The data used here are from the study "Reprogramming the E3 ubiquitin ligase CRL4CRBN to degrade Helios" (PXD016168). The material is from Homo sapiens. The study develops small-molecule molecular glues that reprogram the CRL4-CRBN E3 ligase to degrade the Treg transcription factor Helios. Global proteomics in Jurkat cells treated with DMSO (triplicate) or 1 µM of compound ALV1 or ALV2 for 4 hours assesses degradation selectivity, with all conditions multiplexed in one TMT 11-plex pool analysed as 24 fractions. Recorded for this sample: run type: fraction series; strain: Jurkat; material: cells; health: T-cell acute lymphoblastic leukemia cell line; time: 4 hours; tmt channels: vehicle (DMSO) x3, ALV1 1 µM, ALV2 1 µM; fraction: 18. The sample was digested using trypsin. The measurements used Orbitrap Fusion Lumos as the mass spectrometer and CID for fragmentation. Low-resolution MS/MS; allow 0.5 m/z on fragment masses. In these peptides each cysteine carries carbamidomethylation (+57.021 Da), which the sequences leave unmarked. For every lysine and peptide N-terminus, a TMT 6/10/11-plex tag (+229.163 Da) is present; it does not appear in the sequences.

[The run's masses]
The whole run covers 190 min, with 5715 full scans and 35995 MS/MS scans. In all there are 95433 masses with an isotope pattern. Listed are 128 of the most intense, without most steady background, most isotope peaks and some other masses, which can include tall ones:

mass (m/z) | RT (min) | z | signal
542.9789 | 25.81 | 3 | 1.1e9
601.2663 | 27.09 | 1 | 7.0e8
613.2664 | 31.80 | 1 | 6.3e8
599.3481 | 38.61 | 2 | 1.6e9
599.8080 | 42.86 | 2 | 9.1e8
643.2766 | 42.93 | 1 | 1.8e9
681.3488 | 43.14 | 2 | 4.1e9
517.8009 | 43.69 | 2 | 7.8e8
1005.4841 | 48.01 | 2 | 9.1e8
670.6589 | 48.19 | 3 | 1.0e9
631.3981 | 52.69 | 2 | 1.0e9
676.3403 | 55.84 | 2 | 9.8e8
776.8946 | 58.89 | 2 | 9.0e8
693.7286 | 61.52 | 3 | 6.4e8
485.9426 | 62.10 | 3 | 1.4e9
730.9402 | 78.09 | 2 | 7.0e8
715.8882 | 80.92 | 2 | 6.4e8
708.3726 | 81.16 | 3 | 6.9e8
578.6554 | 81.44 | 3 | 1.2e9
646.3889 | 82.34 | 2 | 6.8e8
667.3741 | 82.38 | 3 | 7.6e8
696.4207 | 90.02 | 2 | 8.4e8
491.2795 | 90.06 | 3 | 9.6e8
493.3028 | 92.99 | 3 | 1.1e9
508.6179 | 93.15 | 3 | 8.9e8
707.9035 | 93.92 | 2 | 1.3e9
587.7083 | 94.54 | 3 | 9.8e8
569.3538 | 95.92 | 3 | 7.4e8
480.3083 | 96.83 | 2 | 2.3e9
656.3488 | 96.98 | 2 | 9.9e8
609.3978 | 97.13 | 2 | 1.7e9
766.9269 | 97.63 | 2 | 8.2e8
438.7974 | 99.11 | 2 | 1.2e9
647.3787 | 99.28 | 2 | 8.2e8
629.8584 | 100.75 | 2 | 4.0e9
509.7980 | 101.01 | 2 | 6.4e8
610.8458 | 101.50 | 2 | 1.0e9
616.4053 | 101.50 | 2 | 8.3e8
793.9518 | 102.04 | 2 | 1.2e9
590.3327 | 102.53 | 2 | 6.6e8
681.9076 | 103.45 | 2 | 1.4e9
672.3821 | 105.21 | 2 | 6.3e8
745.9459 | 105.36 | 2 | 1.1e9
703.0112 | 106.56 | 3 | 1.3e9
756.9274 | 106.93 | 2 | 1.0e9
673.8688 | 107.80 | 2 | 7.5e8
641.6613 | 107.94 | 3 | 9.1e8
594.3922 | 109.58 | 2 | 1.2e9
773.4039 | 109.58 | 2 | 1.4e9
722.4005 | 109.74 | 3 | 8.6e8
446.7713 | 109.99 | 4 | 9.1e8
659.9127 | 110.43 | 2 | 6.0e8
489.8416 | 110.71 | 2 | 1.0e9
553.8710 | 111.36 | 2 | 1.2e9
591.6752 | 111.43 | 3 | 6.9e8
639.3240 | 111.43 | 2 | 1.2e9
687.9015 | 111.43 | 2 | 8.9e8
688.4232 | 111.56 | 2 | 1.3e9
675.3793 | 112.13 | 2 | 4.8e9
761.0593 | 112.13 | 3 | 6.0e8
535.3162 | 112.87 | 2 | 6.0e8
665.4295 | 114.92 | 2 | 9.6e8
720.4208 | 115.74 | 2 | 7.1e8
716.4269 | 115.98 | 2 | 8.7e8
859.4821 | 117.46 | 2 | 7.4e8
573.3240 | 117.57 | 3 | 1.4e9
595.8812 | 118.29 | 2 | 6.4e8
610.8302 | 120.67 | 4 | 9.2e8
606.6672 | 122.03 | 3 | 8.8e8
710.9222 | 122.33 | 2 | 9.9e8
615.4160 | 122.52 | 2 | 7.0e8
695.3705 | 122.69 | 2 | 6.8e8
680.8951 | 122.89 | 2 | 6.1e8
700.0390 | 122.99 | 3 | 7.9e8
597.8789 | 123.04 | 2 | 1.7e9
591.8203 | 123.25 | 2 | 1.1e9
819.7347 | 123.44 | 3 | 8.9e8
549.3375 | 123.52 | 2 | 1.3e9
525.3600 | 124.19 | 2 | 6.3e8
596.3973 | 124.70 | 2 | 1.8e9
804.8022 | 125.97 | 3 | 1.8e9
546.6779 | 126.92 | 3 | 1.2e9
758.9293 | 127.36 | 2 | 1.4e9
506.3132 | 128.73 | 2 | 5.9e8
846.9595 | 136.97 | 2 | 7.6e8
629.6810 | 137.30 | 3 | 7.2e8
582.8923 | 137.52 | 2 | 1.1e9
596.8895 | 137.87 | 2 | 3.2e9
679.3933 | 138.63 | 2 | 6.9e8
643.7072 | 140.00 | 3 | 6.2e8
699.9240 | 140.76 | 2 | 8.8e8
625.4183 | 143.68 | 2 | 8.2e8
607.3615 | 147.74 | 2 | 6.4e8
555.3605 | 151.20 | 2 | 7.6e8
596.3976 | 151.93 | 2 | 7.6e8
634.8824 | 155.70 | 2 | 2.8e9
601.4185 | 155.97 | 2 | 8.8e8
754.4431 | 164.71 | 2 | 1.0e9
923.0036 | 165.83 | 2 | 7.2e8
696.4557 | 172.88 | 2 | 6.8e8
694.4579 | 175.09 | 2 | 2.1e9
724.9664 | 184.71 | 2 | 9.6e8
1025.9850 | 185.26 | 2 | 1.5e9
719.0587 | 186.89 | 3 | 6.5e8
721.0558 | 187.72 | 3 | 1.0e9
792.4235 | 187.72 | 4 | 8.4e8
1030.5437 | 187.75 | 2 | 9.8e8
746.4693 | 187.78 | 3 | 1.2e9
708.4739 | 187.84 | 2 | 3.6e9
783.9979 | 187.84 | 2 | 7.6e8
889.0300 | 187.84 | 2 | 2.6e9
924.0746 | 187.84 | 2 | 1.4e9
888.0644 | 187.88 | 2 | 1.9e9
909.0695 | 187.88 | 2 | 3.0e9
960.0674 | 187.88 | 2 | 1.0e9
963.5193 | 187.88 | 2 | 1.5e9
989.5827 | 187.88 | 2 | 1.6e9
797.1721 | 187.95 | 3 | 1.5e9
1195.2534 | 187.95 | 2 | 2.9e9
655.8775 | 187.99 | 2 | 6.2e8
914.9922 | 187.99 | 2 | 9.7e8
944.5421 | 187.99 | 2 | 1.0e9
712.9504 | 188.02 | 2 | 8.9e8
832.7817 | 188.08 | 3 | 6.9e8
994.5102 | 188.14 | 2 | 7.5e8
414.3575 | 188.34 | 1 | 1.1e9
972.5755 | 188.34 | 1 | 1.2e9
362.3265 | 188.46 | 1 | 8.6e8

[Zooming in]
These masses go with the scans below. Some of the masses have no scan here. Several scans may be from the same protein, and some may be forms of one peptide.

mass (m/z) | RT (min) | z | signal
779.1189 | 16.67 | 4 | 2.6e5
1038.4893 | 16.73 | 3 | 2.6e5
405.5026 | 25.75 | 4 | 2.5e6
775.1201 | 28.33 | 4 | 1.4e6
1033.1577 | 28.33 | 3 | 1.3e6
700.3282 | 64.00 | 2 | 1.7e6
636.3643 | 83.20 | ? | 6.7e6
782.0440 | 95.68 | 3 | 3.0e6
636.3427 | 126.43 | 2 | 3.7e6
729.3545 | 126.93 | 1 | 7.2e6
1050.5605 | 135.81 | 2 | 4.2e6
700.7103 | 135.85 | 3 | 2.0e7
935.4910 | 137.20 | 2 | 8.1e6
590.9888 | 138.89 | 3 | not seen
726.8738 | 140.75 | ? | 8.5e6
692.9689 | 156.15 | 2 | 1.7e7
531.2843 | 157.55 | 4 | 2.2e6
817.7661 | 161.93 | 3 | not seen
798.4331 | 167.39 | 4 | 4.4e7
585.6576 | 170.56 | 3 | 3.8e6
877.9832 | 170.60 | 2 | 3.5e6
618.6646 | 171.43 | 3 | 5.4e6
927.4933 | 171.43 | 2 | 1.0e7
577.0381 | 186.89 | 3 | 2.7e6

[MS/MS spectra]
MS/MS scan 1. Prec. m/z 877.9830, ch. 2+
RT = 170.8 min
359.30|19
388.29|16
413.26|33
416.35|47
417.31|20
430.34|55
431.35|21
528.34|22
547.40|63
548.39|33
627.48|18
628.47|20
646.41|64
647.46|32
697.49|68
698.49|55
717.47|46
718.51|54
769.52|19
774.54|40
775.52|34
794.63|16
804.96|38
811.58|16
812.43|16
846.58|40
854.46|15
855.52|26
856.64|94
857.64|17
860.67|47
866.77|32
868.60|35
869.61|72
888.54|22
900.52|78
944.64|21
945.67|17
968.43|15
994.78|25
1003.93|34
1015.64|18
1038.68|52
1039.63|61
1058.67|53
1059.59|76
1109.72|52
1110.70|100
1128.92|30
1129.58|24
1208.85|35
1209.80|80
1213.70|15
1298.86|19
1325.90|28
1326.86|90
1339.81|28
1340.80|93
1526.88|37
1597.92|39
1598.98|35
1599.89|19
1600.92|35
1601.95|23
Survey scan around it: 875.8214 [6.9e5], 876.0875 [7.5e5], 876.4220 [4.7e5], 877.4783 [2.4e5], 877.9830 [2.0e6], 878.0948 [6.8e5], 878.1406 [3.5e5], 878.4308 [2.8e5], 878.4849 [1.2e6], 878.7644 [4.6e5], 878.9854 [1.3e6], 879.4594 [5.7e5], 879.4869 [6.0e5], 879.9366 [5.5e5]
Marked peaks: 430.34 = y4, 697.49 = y7, 811.58 = y8, 868.60 = y9, 1038.68 = y11, 1109.72 = y12, 1208.85 = y13, 1339.81 = y14, 416.35 = b1, 547.40 = b2, 646.41 = b3, 717.47 = b4, 774.54 = b5, 944.64 = b7, 1058.67 = b8, 1325.90 = b11, 628.47 = b3-H2O, 388.29 = a1, 431.35 = y4 M+1, 647.46 = b3 M+1
ID: WMVAGLGNPGLPGTR (firm, 99%)

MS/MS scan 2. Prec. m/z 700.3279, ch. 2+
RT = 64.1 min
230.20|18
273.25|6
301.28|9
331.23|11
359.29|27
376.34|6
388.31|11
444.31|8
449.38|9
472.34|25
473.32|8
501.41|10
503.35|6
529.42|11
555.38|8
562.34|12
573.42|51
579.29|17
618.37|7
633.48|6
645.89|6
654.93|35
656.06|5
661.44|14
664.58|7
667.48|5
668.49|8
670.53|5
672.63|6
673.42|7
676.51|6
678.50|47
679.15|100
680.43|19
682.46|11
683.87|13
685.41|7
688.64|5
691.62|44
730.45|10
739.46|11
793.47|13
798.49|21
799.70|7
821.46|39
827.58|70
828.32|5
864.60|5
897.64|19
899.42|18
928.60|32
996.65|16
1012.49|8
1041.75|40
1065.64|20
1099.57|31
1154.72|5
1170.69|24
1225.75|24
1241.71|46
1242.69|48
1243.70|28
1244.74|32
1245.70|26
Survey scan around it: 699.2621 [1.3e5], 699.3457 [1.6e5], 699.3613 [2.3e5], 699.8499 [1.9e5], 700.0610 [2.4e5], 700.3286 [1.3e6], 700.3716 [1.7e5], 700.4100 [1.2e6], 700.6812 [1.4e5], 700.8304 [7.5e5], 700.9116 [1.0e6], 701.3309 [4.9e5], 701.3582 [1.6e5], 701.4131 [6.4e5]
Marked peaks: 579.29 = y4, 739.46 = y5, 899.42 = y6, 1012.49 = y7, 1099.57 = y8, 301.28 = b1, 388.31 = b2, 501.41 = b3, 661.44 = b4, 821.46 = b5, 1065.64 = b7, 1225.75 = b8, 562.34 = y4-NH3, 273.25 = a1, 633.48 = a4, 793.47 = a5, 691.62 = p-H2O^2+
ID: ASLCCPFCR (firm, 99%)

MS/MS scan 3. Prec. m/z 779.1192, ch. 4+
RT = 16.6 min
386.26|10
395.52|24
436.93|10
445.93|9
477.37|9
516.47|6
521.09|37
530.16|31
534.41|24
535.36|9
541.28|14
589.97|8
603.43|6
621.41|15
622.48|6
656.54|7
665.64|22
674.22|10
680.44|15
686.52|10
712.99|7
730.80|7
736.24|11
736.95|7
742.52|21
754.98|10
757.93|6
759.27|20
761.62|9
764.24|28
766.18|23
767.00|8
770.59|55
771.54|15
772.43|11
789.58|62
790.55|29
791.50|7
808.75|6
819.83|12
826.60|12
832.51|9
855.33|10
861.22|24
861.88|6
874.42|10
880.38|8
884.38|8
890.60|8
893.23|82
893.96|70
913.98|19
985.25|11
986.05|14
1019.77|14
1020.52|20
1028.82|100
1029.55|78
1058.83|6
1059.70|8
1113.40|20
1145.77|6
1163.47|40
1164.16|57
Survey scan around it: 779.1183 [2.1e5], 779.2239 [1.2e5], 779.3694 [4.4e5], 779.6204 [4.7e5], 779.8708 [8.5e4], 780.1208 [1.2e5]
Marked peaks: 477.37 = y2, 534.41 = y3, 621.41 = y4, 789.58 = y6, 395.52 = y6^2+, 890.60 = y7, 445.93 = y7^2+, 1058.83 = y9, 530.16 = y9^2+, 1145.77 = y10, 665.64 = y12^2+, 736.24 = b6, 819.83 = b14^2+, 893.23 = b15^2+, 985.25 = b17^2+, 1028.82 = b18^2+, 1163.47 = b21^2+, 516.47 = y3-H2O, 603.43 = y4-H2O, 386.26 = b2-H2O, 535.36 = y3 M+1, 622.48 = y4 M+1, 790.55 = y6 M+1
ID: SSSSASQSNHSCTSM(+15.99)PSSPATPASGTK (good, 90%)

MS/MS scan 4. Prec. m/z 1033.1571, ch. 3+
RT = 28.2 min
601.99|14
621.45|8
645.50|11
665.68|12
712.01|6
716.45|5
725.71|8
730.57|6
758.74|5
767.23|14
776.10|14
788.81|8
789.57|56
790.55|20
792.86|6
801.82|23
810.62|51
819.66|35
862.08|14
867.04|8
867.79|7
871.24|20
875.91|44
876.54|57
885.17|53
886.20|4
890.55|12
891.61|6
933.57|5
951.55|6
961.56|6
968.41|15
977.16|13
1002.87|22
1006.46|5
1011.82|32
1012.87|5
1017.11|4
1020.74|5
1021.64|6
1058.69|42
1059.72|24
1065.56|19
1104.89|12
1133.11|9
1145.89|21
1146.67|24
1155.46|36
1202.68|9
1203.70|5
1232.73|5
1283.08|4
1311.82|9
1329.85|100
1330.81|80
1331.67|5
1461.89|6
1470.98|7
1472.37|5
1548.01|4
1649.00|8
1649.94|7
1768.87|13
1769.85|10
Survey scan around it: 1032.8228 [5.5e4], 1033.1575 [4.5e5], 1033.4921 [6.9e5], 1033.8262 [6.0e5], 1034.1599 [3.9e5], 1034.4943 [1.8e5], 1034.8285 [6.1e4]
Against scan 3, the neutral mass is about 16.00 Da lighter. The peaks in common include that scan's b14^2+, y4, y6, y7, y9 and y12^2+. Shifted by that mass, divided by the ion's charge: that scan's b15^2+ to 885.17, b17^2+ to 977.16, b18^2+ to 1020.74, b21^2+ to 1155.46.
Marked peaks: 621.45 = y4, 789.57 = y6, 890.55 = y7, 961.56 = y8, 1058.69 = y9, 1232.73 = y11, 1329.85 = y12, 665.68 = y12^2+, 1548.01 = y14, 1649.00 = y15, 1017.11 = y18^2+, 951.55 = b8, 1065.56 = b9, 1202.68 = b10, 601.99 = b10^2+, 645.50 = b11^2+, 776.10 = b13^2+, 819.66 = b14^2+, 1768.87 = b15, 885.17 = b15^2+, 977.16 = b17^2+, 1020.74 = b18^2+, 1104.89 = b20^2+, 1155.46 = b21^2+, 810.62 = b14-H2O^2+, 875.91 = b15-H2O^2+, 1011.82 = b18-H2O^2+, 968.41 = b17-H2O^2+ or b17-NH3^2+, 1145.89 = y10 or b21-H2O^2+, 790.55 = y6 M+1, 891.61 = y7 M+1, 1059.72 = y9 M+1, 1330.81 = y12 M+1, 1649.94 = y15 M+1, 1769.85 = b15 M+1
ID: SSSSASQSNHSCTSMPSSPATPASGTK (firm, 99%)

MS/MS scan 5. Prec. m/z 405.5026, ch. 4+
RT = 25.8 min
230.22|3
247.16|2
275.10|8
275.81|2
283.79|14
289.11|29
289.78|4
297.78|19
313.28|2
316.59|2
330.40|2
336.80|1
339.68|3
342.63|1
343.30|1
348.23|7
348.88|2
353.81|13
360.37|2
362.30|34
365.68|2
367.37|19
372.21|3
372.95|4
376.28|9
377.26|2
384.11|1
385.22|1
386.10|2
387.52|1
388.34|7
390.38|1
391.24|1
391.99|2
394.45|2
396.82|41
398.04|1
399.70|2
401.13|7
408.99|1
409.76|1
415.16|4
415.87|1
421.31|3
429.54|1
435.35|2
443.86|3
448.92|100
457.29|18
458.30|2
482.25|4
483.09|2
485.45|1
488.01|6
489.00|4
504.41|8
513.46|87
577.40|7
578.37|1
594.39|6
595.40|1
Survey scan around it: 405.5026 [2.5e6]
Marked peaks: 376.28 = y1, 367.37 = y2^2+, 448.92 = y3^2+, 513.46 = y4^2+, 457.29 = b2, 594.39 = b3, 297.78 = b3^2+, 362.30 = b4^2+, 443.86 = b5^2+, 504.41 = y4-H2O^2+, 377.26 = y1 M+1, 458.30 = b2 M+1, 595.40 = b3 M+1
ID: LNHEYKK (firm, 99%)

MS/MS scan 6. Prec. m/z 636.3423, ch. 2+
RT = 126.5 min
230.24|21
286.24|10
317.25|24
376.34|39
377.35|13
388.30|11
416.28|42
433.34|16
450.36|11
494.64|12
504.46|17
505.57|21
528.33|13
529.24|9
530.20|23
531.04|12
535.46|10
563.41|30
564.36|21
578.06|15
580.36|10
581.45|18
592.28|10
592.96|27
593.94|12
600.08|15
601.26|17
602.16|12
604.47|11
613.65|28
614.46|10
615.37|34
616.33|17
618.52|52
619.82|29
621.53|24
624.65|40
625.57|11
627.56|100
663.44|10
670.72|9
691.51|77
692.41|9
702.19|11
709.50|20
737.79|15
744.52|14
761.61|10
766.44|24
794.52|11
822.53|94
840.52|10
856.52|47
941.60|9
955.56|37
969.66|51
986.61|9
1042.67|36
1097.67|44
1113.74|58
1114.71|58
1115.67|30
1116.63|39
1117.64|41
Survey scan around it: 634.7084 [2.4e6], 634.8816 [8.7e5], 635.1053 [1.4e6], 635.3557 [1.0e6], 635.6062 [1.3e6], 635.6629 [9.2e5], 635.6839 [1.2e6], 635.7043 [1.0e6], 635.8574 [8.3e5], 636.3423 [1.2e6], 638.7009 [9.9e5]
Marked peaks: 450.36 = y3, 581.45 = y4, 709.50 = y5, 856.52 = y6, 955.56 = y7, 317.25 = b1, 416.28 = b2, 563.41 = b3, 691.51 = b4, 822.53 = b5, 969.66 = b6, 1097.67 = b7, 286.24 = y2-NH3, 433.34 = y3-NH3, 388.30 = a2, 535.46 = a3, 663.44 = a4, 794.52 = a5, 941.60 = a6, 627.56 = p-H2O^2+
ID: SVFQMFQR (firm, 99%)

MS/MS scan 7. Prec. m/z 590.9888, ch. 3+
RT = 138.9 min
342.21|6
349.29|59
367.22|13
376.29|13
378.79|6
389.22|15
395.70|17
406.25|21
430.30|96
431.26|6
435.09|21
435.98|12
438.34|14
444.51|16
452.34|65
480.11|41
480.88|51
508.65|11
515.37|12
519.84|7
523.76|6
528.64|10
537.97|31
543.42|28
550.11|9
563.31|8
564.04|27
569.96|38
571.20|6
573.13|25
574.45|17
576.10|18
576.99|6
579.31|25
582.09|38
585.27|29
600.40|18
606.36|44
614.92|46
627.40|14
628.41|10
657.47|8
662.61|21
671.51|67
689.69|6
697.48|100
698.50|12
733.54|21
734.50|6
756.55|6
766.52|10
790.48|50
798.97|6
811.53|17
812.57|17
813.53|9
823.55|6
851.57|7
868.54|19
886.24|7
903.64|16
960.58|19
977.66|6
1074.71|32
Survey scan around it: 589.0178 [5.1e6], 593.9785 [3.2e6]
Against scan 1, this peptide measures about 15.99 Da heavier. Recurring here: scan 1's y4, y7, y8 and y9. Shifted by that mass: that scan's b2 to 563.31, b4 to 733.54, b5 to 790.48, b7 to 960.58, b8 to 1074.71.
Marked peaks: 430.30 = y4, 543.42 = y5, 600.40 = y6, 697.48 = y7, 349.29 = y7^2+, 811.53 = y8, 406.25 = y8^2+, 868.54 = y9, 435.09 = y9^2+, 519.84 = y11^2+, 563.31 = b2, 733.54 = b4, 790.48 = b5, 903.64 = b6, 960.58 = b7, 480.88 = b7^2+, 1074.71 = b8, 537.97 = b8^2+, 614.92 = b10^2+, 671.51 = b11^2+, 798.97 = b14^2+, 851.57 = y9-NH3, 662.61 = b11-H2O^2+ or b3, 585.27 = p-H2O^3+, 431.26 = y4 M+1, 698.50 = y7 M+1, 734.50 = b4 M+1
ID: WM(+15.99)VAGLGNPGLPGTR (firm, 99%)

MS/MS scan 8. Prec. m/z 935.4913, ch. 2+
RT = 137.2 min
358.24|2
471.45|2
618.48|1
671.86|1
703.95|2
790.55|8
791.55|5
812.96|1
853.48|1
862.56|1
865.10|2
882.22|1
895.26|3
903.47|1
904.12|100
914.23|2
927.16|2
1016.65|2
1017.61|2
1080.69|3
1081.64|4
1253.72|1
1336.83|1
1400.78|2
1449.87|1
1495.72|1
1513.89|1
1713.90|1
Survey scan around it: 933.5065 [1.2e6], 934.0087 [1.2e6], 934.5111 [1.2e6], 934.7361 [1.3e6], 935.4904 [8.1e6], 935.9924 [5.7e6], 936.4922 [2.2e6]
Marked peaks: 1080.69 = y9, 471.45 = b2, 618.48 = b3, 790.55 = b5, 791.55 = b5 M+1
ID: QIFGDQALM(+15.99)RPTTF (good, 90%)

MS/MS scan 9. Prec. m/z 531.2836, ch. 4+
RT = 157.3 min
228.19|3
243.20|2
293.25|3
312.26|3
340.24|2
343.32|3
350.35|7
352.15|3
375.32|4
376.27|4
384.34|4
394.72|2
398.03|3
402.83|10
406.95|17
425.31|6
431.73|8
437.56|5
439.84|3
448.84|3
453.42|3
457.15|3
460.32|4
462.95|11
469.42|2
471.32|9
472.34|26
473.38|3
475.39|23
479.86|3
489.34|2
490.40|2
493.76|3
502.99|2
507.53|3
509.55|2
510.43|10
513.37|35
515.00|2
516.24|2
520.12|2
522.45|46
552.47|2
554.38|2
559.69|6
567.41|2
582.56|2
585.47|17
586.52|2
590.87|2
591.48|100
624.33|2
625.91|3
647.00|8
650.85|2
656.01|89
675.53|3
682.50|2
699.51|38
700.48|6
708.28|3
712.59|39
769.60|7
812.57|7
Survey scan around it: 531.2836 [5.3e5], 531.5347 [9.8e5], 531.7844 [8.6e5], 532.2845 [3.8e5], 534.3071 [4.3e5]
Marked peaks: 312.26 = y2, 425.31 = y3, 554.38 = y4, 402.83 = y6^2+, 460.32 = y7^2+, 591.48 = y9^2+, 656.01 = y10^2+, 712.59 = y11^2+, 475.39 = y11^3+, 769.60 = y12^2+, 513.37 = y12^3+, 343.32 = b1, 472.34 = b2, 585.47 = b3, 699.51 = b4, 812.57 = b5, 406.95 = b5^2+, 471.32 = b6^2+, 647.00 = y10-H2O^2+, 567.41 = b3-H2O, 473.38 = b2 M+1, 586.52 = b3 M+1, 700.48 = b4 M+1
ID: LELNLEDFDIHELHR (firm, 99%)

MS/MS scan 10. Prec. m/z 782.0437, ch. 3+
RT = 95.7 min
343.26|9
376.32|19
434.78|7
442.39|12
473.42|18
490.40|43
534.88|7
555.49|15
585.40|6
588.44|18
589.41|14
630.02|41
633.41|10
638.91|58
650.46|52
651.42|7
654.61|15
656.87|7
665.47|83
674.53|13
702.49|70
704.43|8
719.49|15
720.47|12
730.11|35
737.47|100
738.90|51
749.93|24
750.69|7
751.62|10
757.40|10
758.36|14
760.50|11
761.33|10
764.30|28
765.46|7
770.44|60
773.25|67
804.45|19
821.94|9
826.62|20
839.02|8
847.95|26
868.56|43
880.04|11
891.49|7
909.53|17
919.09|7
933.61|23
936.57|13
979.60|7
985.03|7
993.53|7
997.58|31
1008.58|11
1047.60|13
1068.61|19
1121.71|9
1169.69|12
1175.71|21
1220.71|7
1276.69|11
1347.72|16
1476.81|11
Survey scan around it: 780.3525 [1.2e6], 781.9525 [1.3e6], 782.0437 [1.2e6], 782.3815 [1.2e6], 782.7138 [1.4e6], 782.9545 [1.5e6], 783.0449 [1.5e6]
Marked peaks: 376.32 = y1, 490.40 = y2, 650.46 = y3, 737.47 = y4, 868.56 = y5, 434.78 = y5^2+, 997.58 = y6, 1068.61 = y7, 534.88 = y7^2+, 1169.69 = y8, 585.40 = y8^2+, 821.94 = y12^2+, 702.49 = b4, 933.61 = b6, 1047.60 = b7, 1175.71 = b8, 588.44 = b8^2+, 1276.69 = b9, 638.91 = b9^2+, 1347.72 = b10, 1476.81 = b11, 738.90 = b11^2+, 804.45 = b12^2+, 847.95 = b13^2+, 985.03 = b15^2+, 473.42 = y2-NH3, 633.41 = y3-NH3, 719.49 = y4-H2O, 979.60 = y6-H2O, 630.02 = b9-H2O^2+, 665.47 = b10-H2O^2+, 730.11 = b11-H2O^2+, 839.02 = b13-H2O^2+, 919.09 = b14-H2O^2+, 674.53 = b10^2+ or a4, 651.42 = y3 M+1
ID: DMLIACNQTAEMSCNK (firm, 99%)

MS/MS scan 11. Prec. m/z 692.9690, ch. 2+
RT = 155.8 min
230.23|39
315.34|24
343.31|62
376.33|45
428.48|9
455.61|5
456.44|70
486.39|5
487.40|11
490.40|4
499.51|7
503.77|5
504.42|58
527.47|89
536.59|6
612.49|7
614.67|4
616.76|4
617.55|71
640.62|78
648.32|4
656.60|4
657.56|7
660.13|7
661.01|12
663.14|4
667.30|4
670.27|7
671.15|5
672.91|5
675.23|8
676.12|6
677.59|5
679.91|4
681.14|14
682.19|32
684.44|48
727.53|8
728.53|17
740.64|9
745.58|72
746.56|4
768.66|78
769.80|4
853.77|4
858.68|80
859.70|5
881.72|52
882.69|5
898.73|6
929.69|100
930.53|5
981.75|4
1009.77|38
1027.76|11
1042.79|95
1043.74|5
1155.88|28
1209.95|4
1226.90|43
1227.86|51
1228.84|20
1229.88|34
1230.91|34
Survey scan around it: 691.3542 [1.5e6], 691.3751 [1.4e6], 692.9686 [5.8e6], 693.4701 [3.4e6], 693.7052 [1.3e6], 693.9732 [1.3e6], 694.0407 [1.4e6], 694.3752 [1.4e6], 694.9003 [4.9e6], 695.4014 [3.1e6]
Marked peaks: 376.33 = y1, 504.42 = y2, 617.55 = y3, 745.58 = y4, 858.68 = y5, 929.69 = y6, 1042.79 = y7, 343.31 = b1, 456.44 = b2, 527.47 = b3, 640.62 = b4, 768.66 = b5, 881.72 = b6, 1009.77 = b7, 486.39 = y2-H2O, 487.40 = y2-NH3, 727.53 = y4-H2O, 728.53 = y4-NH3, 315.34 = a1, 428.48 = a2, 499.51 = a3, 612.49 = a4, 740.64 = a5, 853.77 = a6, 981.75 = a7, 684.44 = p-H2O^2+, 746.56 = y4 M+1, 769.80 = b5 M+1, 859.70 = y5 M+1, 882.69 = b6 M+1, 930.53 = y6 M+1, 1043.74 = y7 M+1
ID: LLALQLQK (firm, 99%)

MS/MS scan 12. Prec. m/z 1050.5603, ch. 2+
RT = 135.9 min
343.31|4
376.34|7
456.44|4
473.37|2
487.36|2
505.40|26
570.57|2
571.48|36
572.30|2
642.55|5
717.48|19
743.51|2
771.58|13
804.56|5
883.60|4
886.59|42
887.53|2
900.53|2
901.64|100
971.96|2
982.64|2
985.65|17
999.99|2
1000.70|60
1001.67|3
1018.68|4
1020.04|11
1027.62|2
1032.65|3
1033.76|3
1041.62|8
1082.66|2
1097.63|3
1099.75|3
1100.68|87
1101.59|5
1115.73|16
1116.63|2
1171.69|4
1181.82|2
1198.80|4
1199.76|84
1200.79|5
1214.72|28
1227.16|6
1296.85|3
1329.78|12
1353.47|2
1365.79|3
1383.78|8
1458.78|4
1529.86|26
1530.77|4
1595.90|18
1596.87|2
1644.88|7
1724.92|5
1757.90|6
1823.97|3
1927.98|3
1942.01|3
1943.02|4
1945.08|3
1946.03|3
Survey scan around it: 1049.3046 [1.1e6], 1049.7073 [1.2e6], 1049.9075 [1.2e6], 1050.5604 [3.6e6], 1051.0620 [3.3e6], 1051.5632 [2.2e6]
Marked peaks: 376.34 = y1, 505.40 = y2, 717.48 = y4, 804.56 = y5, 901.64 = y6, 1000.70 = y7, 1115.73 = y8, 1214.72 = y9, 1329.78 = y10, 1458.78 = y11, 1529.86 = y12, 1644.88 = y13, 1757.90 = y14, 343.31 = b1, 456.44 = b2, 571.48 = b3, 642.55 = b4, 771.58 = b5, 886.59 = b6, 985.65 = b7, 1100.68 = b8, 1199.76 = b9, 1296.85 = b10, 1383.78 = b11, 1595.90 = b13, 1724.92 = b14, 487.36 = y2-H2O, 883.60 = y6-H2O, 982.64 = y7-H2O, 1097.63 = y8-H2O, 1082.66 = b8-H2O, 1181.82 = b9-H2O, 1365.79 = b11-H2O, 743.51 = a5, 1171.69 = a9, 1041.62 = p-H2O^2+, 572.30 = b3 M+1, 887.53 = b6 M+1, 1001.67 = y7 M+1, 1101.59 = b8 M+1, 1116.63 = y8 M+1, 1200.79 = b9 M+1, 1530.77 = y12 M+1, 1596.87 = b13 M+1
ID: LLDAEDVDVPSPDEK (firm, 99%)

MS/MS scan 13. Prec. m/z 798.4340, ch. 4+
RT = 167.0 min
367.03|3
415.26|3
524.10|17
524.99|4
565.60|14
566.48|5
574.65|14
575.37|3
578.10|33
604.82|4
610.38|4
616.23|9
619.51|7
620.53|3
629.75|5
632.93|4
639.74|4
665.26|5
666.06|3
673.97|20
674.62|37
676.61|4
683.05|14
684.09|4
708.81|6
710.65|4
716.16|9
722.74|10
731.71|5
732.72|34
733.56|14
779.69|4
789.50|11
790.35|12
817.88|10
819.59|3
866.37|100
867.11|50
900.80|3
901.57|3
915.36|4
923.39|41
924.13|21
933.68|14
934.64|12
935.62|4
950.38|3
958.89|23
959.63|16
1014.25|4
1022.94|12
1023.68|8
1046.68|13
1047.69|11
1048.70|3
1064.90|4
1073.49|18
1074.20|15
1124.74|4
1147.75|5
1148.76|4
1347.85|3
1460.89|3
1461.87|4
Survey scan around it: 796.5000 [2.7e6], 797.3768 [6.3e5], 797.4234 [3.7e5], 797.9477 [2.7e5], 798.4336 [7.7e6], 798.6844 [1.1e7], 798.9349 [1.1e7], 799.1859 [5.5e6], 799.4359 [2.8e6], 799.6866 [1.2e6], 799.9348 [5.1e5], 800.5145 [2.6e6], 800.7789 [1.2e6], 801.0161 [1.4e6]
Marked peaks: 610.38 = y3, 683.05 = y9^2+, 817.88 = y12^2+, 866.37 = y13^2+, 578.10 = y13^3+, 923.39 = y14^2+, 958.89 = y15^2+, 1022.94 = y16^2+, 1073.49 = y17^2+, 716.16 = y17^3+, 619.51 = b3, 819.59 = b5, 933.68 = b6, 1046.68 = b7, 524.10 = b7^2+, 1147.75 = b8, 574.65 = b8^2+, 1460.89 = b11, 779.69 = b12^2+, 1347.85 = y9-NH3, 673.97 = b10^2+ or y9-H2O^2+, 732.72 = b4 or y10^2+, 620.53 = b3 M+1, 1148.76 = b8 M+1
ID: EIFISNITQANPGIVTCLENHPHK (firm, 99%)

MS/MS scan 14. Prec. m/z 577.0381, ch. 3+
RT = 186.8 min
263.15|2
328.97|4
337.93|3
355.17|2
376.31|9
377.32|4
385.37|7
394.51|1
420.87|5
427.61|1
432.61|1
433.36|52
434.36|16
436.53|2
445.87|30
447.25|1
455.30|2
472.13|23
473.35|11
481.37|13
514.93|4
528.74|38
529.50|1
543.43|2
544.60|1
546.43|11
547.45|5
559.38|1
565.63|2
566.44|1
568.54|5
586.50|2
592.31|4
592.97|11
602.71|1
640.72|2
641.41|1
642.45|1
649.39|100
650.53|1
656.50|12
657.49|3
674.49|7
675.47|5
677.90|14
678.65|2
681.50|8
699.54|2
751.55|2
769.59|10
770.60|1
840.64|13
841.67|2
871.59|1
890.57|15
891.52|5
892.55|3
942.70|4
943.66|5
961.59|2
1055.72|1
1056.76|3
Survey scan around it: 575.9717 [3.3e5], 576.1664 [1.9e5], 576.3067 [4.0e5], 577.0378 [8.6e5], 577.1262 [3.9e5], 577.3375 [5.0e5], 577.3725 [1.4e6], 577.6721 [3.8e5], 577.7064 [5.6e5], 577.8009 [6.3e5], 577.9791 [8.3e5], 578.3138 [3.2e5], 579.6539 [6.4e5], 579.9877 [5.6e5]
Marked peaks: 376.31 = y1, 433.36 = y2, 546.43 = y3, 674.49 = y4, 337.93 = y4^2+, 656.50 = b4, 871.59 = b6, 942.70 = b7, 472.13 = b7^2+, 528.74 = b8^2+, 592.31 = b9^2+, 649.39 = b10^2+, 677.90 = b11^2+, 769.59 = y5-H2O, 1056.76 = y8-NH3, 434.36 = y2 M+1, 547.45 = y3 M+1, 770.60 = y5-H2O M+1
ID: VLTLSQAIQLGK (firm, 99%)

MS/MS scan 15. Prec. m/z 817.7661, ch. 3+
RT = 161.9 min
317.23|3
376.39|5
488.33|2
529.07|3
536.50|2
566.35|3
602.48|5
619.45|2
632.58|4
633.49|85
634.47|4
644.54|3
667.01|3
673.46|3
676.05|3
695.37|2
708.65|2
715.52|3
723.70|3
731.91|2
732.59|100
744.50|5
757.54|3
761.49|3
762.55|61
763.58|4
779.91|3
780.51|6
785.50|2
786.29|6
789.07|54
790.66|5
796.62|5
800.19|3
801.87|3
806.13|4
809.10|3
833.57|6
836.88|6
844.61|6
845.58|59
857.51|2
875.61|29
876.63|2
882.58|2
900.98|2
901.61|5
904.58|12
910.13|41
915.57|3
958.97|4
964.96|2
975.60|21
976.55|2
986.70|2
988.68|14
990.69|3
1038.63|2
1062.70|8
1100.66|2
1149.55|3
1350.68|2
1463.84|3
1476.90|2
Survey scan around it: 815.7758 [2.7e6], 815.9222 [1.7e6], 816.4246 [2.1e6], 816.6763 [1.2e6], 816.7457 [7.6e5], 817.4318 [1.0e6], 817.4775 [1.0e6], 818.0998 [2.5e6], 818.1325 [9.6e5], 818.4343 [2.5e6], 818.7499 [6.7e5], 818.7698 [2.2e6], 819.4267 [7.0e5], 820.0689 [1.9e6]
Marked peaks: 376.39 = y1, 536.50 = y2, 633.49 = y3, 762.55 = y4, 875.61 = y5, 988.68 = y6, 1476.90 = y11, 833.57 = b5, 904.58 = b6, 975.60 = b7, 1062.70 = b8, 1350.68 = b11, 676.05 = b11^2+, 1463.84 = b12, 732.59 = b12^2+, 789.07 = b13^2+, 910.13 = b15^2+, 1038.63 = b17^2+, 566.35 = b9-H2O^2+, 667.01 = b11-H2O^2+, 845.58 = y14^2+ or b14^2+, 634.47 = y3 M+1, 763.58 = y4 M+1, 876.63 = y5 M+1, 976.55 = b7 M+1
ID: ICQMAAASSSNLLIEPCK (firm, 99%)

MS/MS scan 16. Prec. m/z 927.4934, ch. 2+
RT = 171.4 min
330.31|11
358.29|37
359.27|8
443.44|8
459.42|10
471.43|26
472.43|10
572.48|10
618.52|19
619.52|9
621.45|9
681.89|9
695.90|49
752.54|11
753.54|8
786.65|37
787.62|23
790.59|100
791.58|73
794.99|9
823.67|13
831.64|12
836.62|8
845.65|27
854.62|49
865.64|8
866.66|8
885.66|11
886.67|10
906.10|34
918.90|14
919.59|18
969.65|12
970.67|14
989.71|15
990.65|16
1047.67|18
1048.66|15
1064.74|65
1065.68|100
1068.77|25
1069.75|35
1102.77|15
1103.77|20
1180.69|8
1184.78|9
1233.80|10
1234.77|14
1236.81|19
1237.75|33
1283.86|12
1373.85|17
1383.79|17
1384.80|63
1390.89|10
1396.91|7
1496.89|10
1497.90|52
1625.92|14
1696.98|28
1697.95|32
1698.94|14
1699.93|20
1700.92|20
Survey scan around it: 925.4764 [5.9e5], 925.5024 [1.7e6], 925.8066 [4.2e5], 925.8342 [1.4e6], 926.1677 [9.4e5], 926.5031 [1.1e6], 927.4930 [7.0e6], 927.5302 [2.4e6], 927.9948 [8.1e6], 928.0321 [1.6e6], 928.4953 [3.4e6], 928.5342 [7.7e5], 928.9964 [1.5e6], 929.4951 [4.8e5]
Relative to scan 8, the neutral mass is about 16.00 Da lighter. Recurring here: scan 8's b2, b3 and b5. Shifted by that mass: that scan's y9 to 1064.74.
Marked peaks: 621.45 = y5, 752.54 = y6, 865.64 = y7, 1064.74 = y9, 1236.81 = y11, 1383.79 = y12, 1496.89 = y13, 358.29 = b1, 471.43 = b2, 618.52 = b3, 790.59 = b5, 989.71 = b7, 1102.77 = b8, 1233.80 = b9, 1047.67 = y9-NH3, 330.31 = a1, 443.44 = a2, 918.90 = p-H2O^2+, 359.27 = b1 M+1, 472.43 = b2 M+1, 619.52 = b3 M+1, 1048.66 = y9-NH3 M+1
ID: QIFGDQALMRPTTF (firm, 99%)

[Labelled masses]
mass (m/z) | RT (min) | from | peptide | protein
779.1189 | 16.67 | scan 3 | SSSSASQSNHSCTSM(+15.99)PSSPATPASGTK | MACF1
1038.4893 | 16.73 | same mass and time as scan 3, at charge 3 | SSSSASQSNHSCTSM(+15.99)PSSPATPASGTK | MACF1
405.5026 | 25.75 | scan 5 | LNHEYKK | RMC1
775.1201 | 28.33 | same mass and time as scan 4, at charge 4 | SSSSASQSNHSCTSMPSSPATPASGTK | MACF1
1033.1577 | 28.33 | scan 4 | SSSSASQSNHSCTSMPSSPATPASGTK | MACF1
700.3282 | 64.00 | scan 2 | ASLCCPFCR | RNF168
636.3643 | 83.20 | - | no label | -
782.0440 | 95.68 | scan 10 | DMLIACNQTAEMSCNK | MACF1
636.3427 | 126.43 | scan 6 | SVFQMFQR | RNF168
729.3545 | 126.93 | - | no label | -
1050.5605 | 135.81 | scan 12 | LLDAEDVDVPSPDEK | MACF1
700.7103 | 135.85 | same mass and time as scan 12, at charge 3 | LLDAEDVDVPSPDEK | MACF1
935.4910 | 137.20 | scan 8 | QIFGDQALM(+15.99)RPTTF | RMC1
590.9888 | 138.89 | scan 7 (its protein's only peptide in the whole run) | WM(+15.99)VAGLGNPGLPGTR | PTRH1 (rests on one peptide)
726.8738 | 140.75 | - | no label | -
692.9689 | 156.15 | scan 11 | LLALQLQK | RNF168
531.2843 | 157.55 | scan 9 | LELNLEDFDIHELHR | MARCHF7
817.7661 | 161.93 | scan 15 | ICQMAAASSSNLLIEPCK | MARCHF7
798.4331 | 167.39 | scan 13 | EIFISNITQANPGIVTCLENHPHK | UBA6
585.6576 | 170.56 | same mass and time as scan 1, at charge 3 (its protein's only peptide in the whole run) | WMVAGLGNPGLPGTR | PTRH1 (rests on one peptide)
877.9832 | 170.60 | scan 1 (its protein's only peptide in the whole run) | WMVAGLGNPGLPGTR | PTRH1 (rests on one peptide)
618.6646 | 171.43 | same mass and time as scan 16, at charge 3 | QIFGDQALMRPTTF | RMC1
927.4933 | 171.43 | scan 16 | QIFGDQALMRPTTF | RMC1
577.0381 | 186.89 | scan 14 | VLTLSQAIQLGK | MACF1

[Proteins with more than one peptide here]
- Scans 2, 6 and 11: 3 peptides of E3 ubiquitin-protein ligase RNF168 (RNF168, Q8IYW5). These scans cover residues 47-55, 448-455 and 561-568 of its 571 residues.
- Scans 3, 4, 10, 12 and 14: 4 peptides of Microtubule-actin cross-linking factor 1, isoforms 1/2/3/4/5 (MACF1, Q9UPN3). These scans cover residues 270-284, 2668-2679, 2797-2812 and 7234-7260 of its 7388 residues.
- Scans 5, 8 and 16: 2 peptides of Regulator of MON1-CCZ1 complex (RMC1, Q96DM3). These scans cover residues 416-422 and 644-657 of its 657 residues.
- Scans 9 and 15: 2 peptides of E3 ubiquitin-protein ligase MARCHF7 (MARCHF7, Q9H992). These scans cover residues 554-571 and 611-625 of its 704 residues.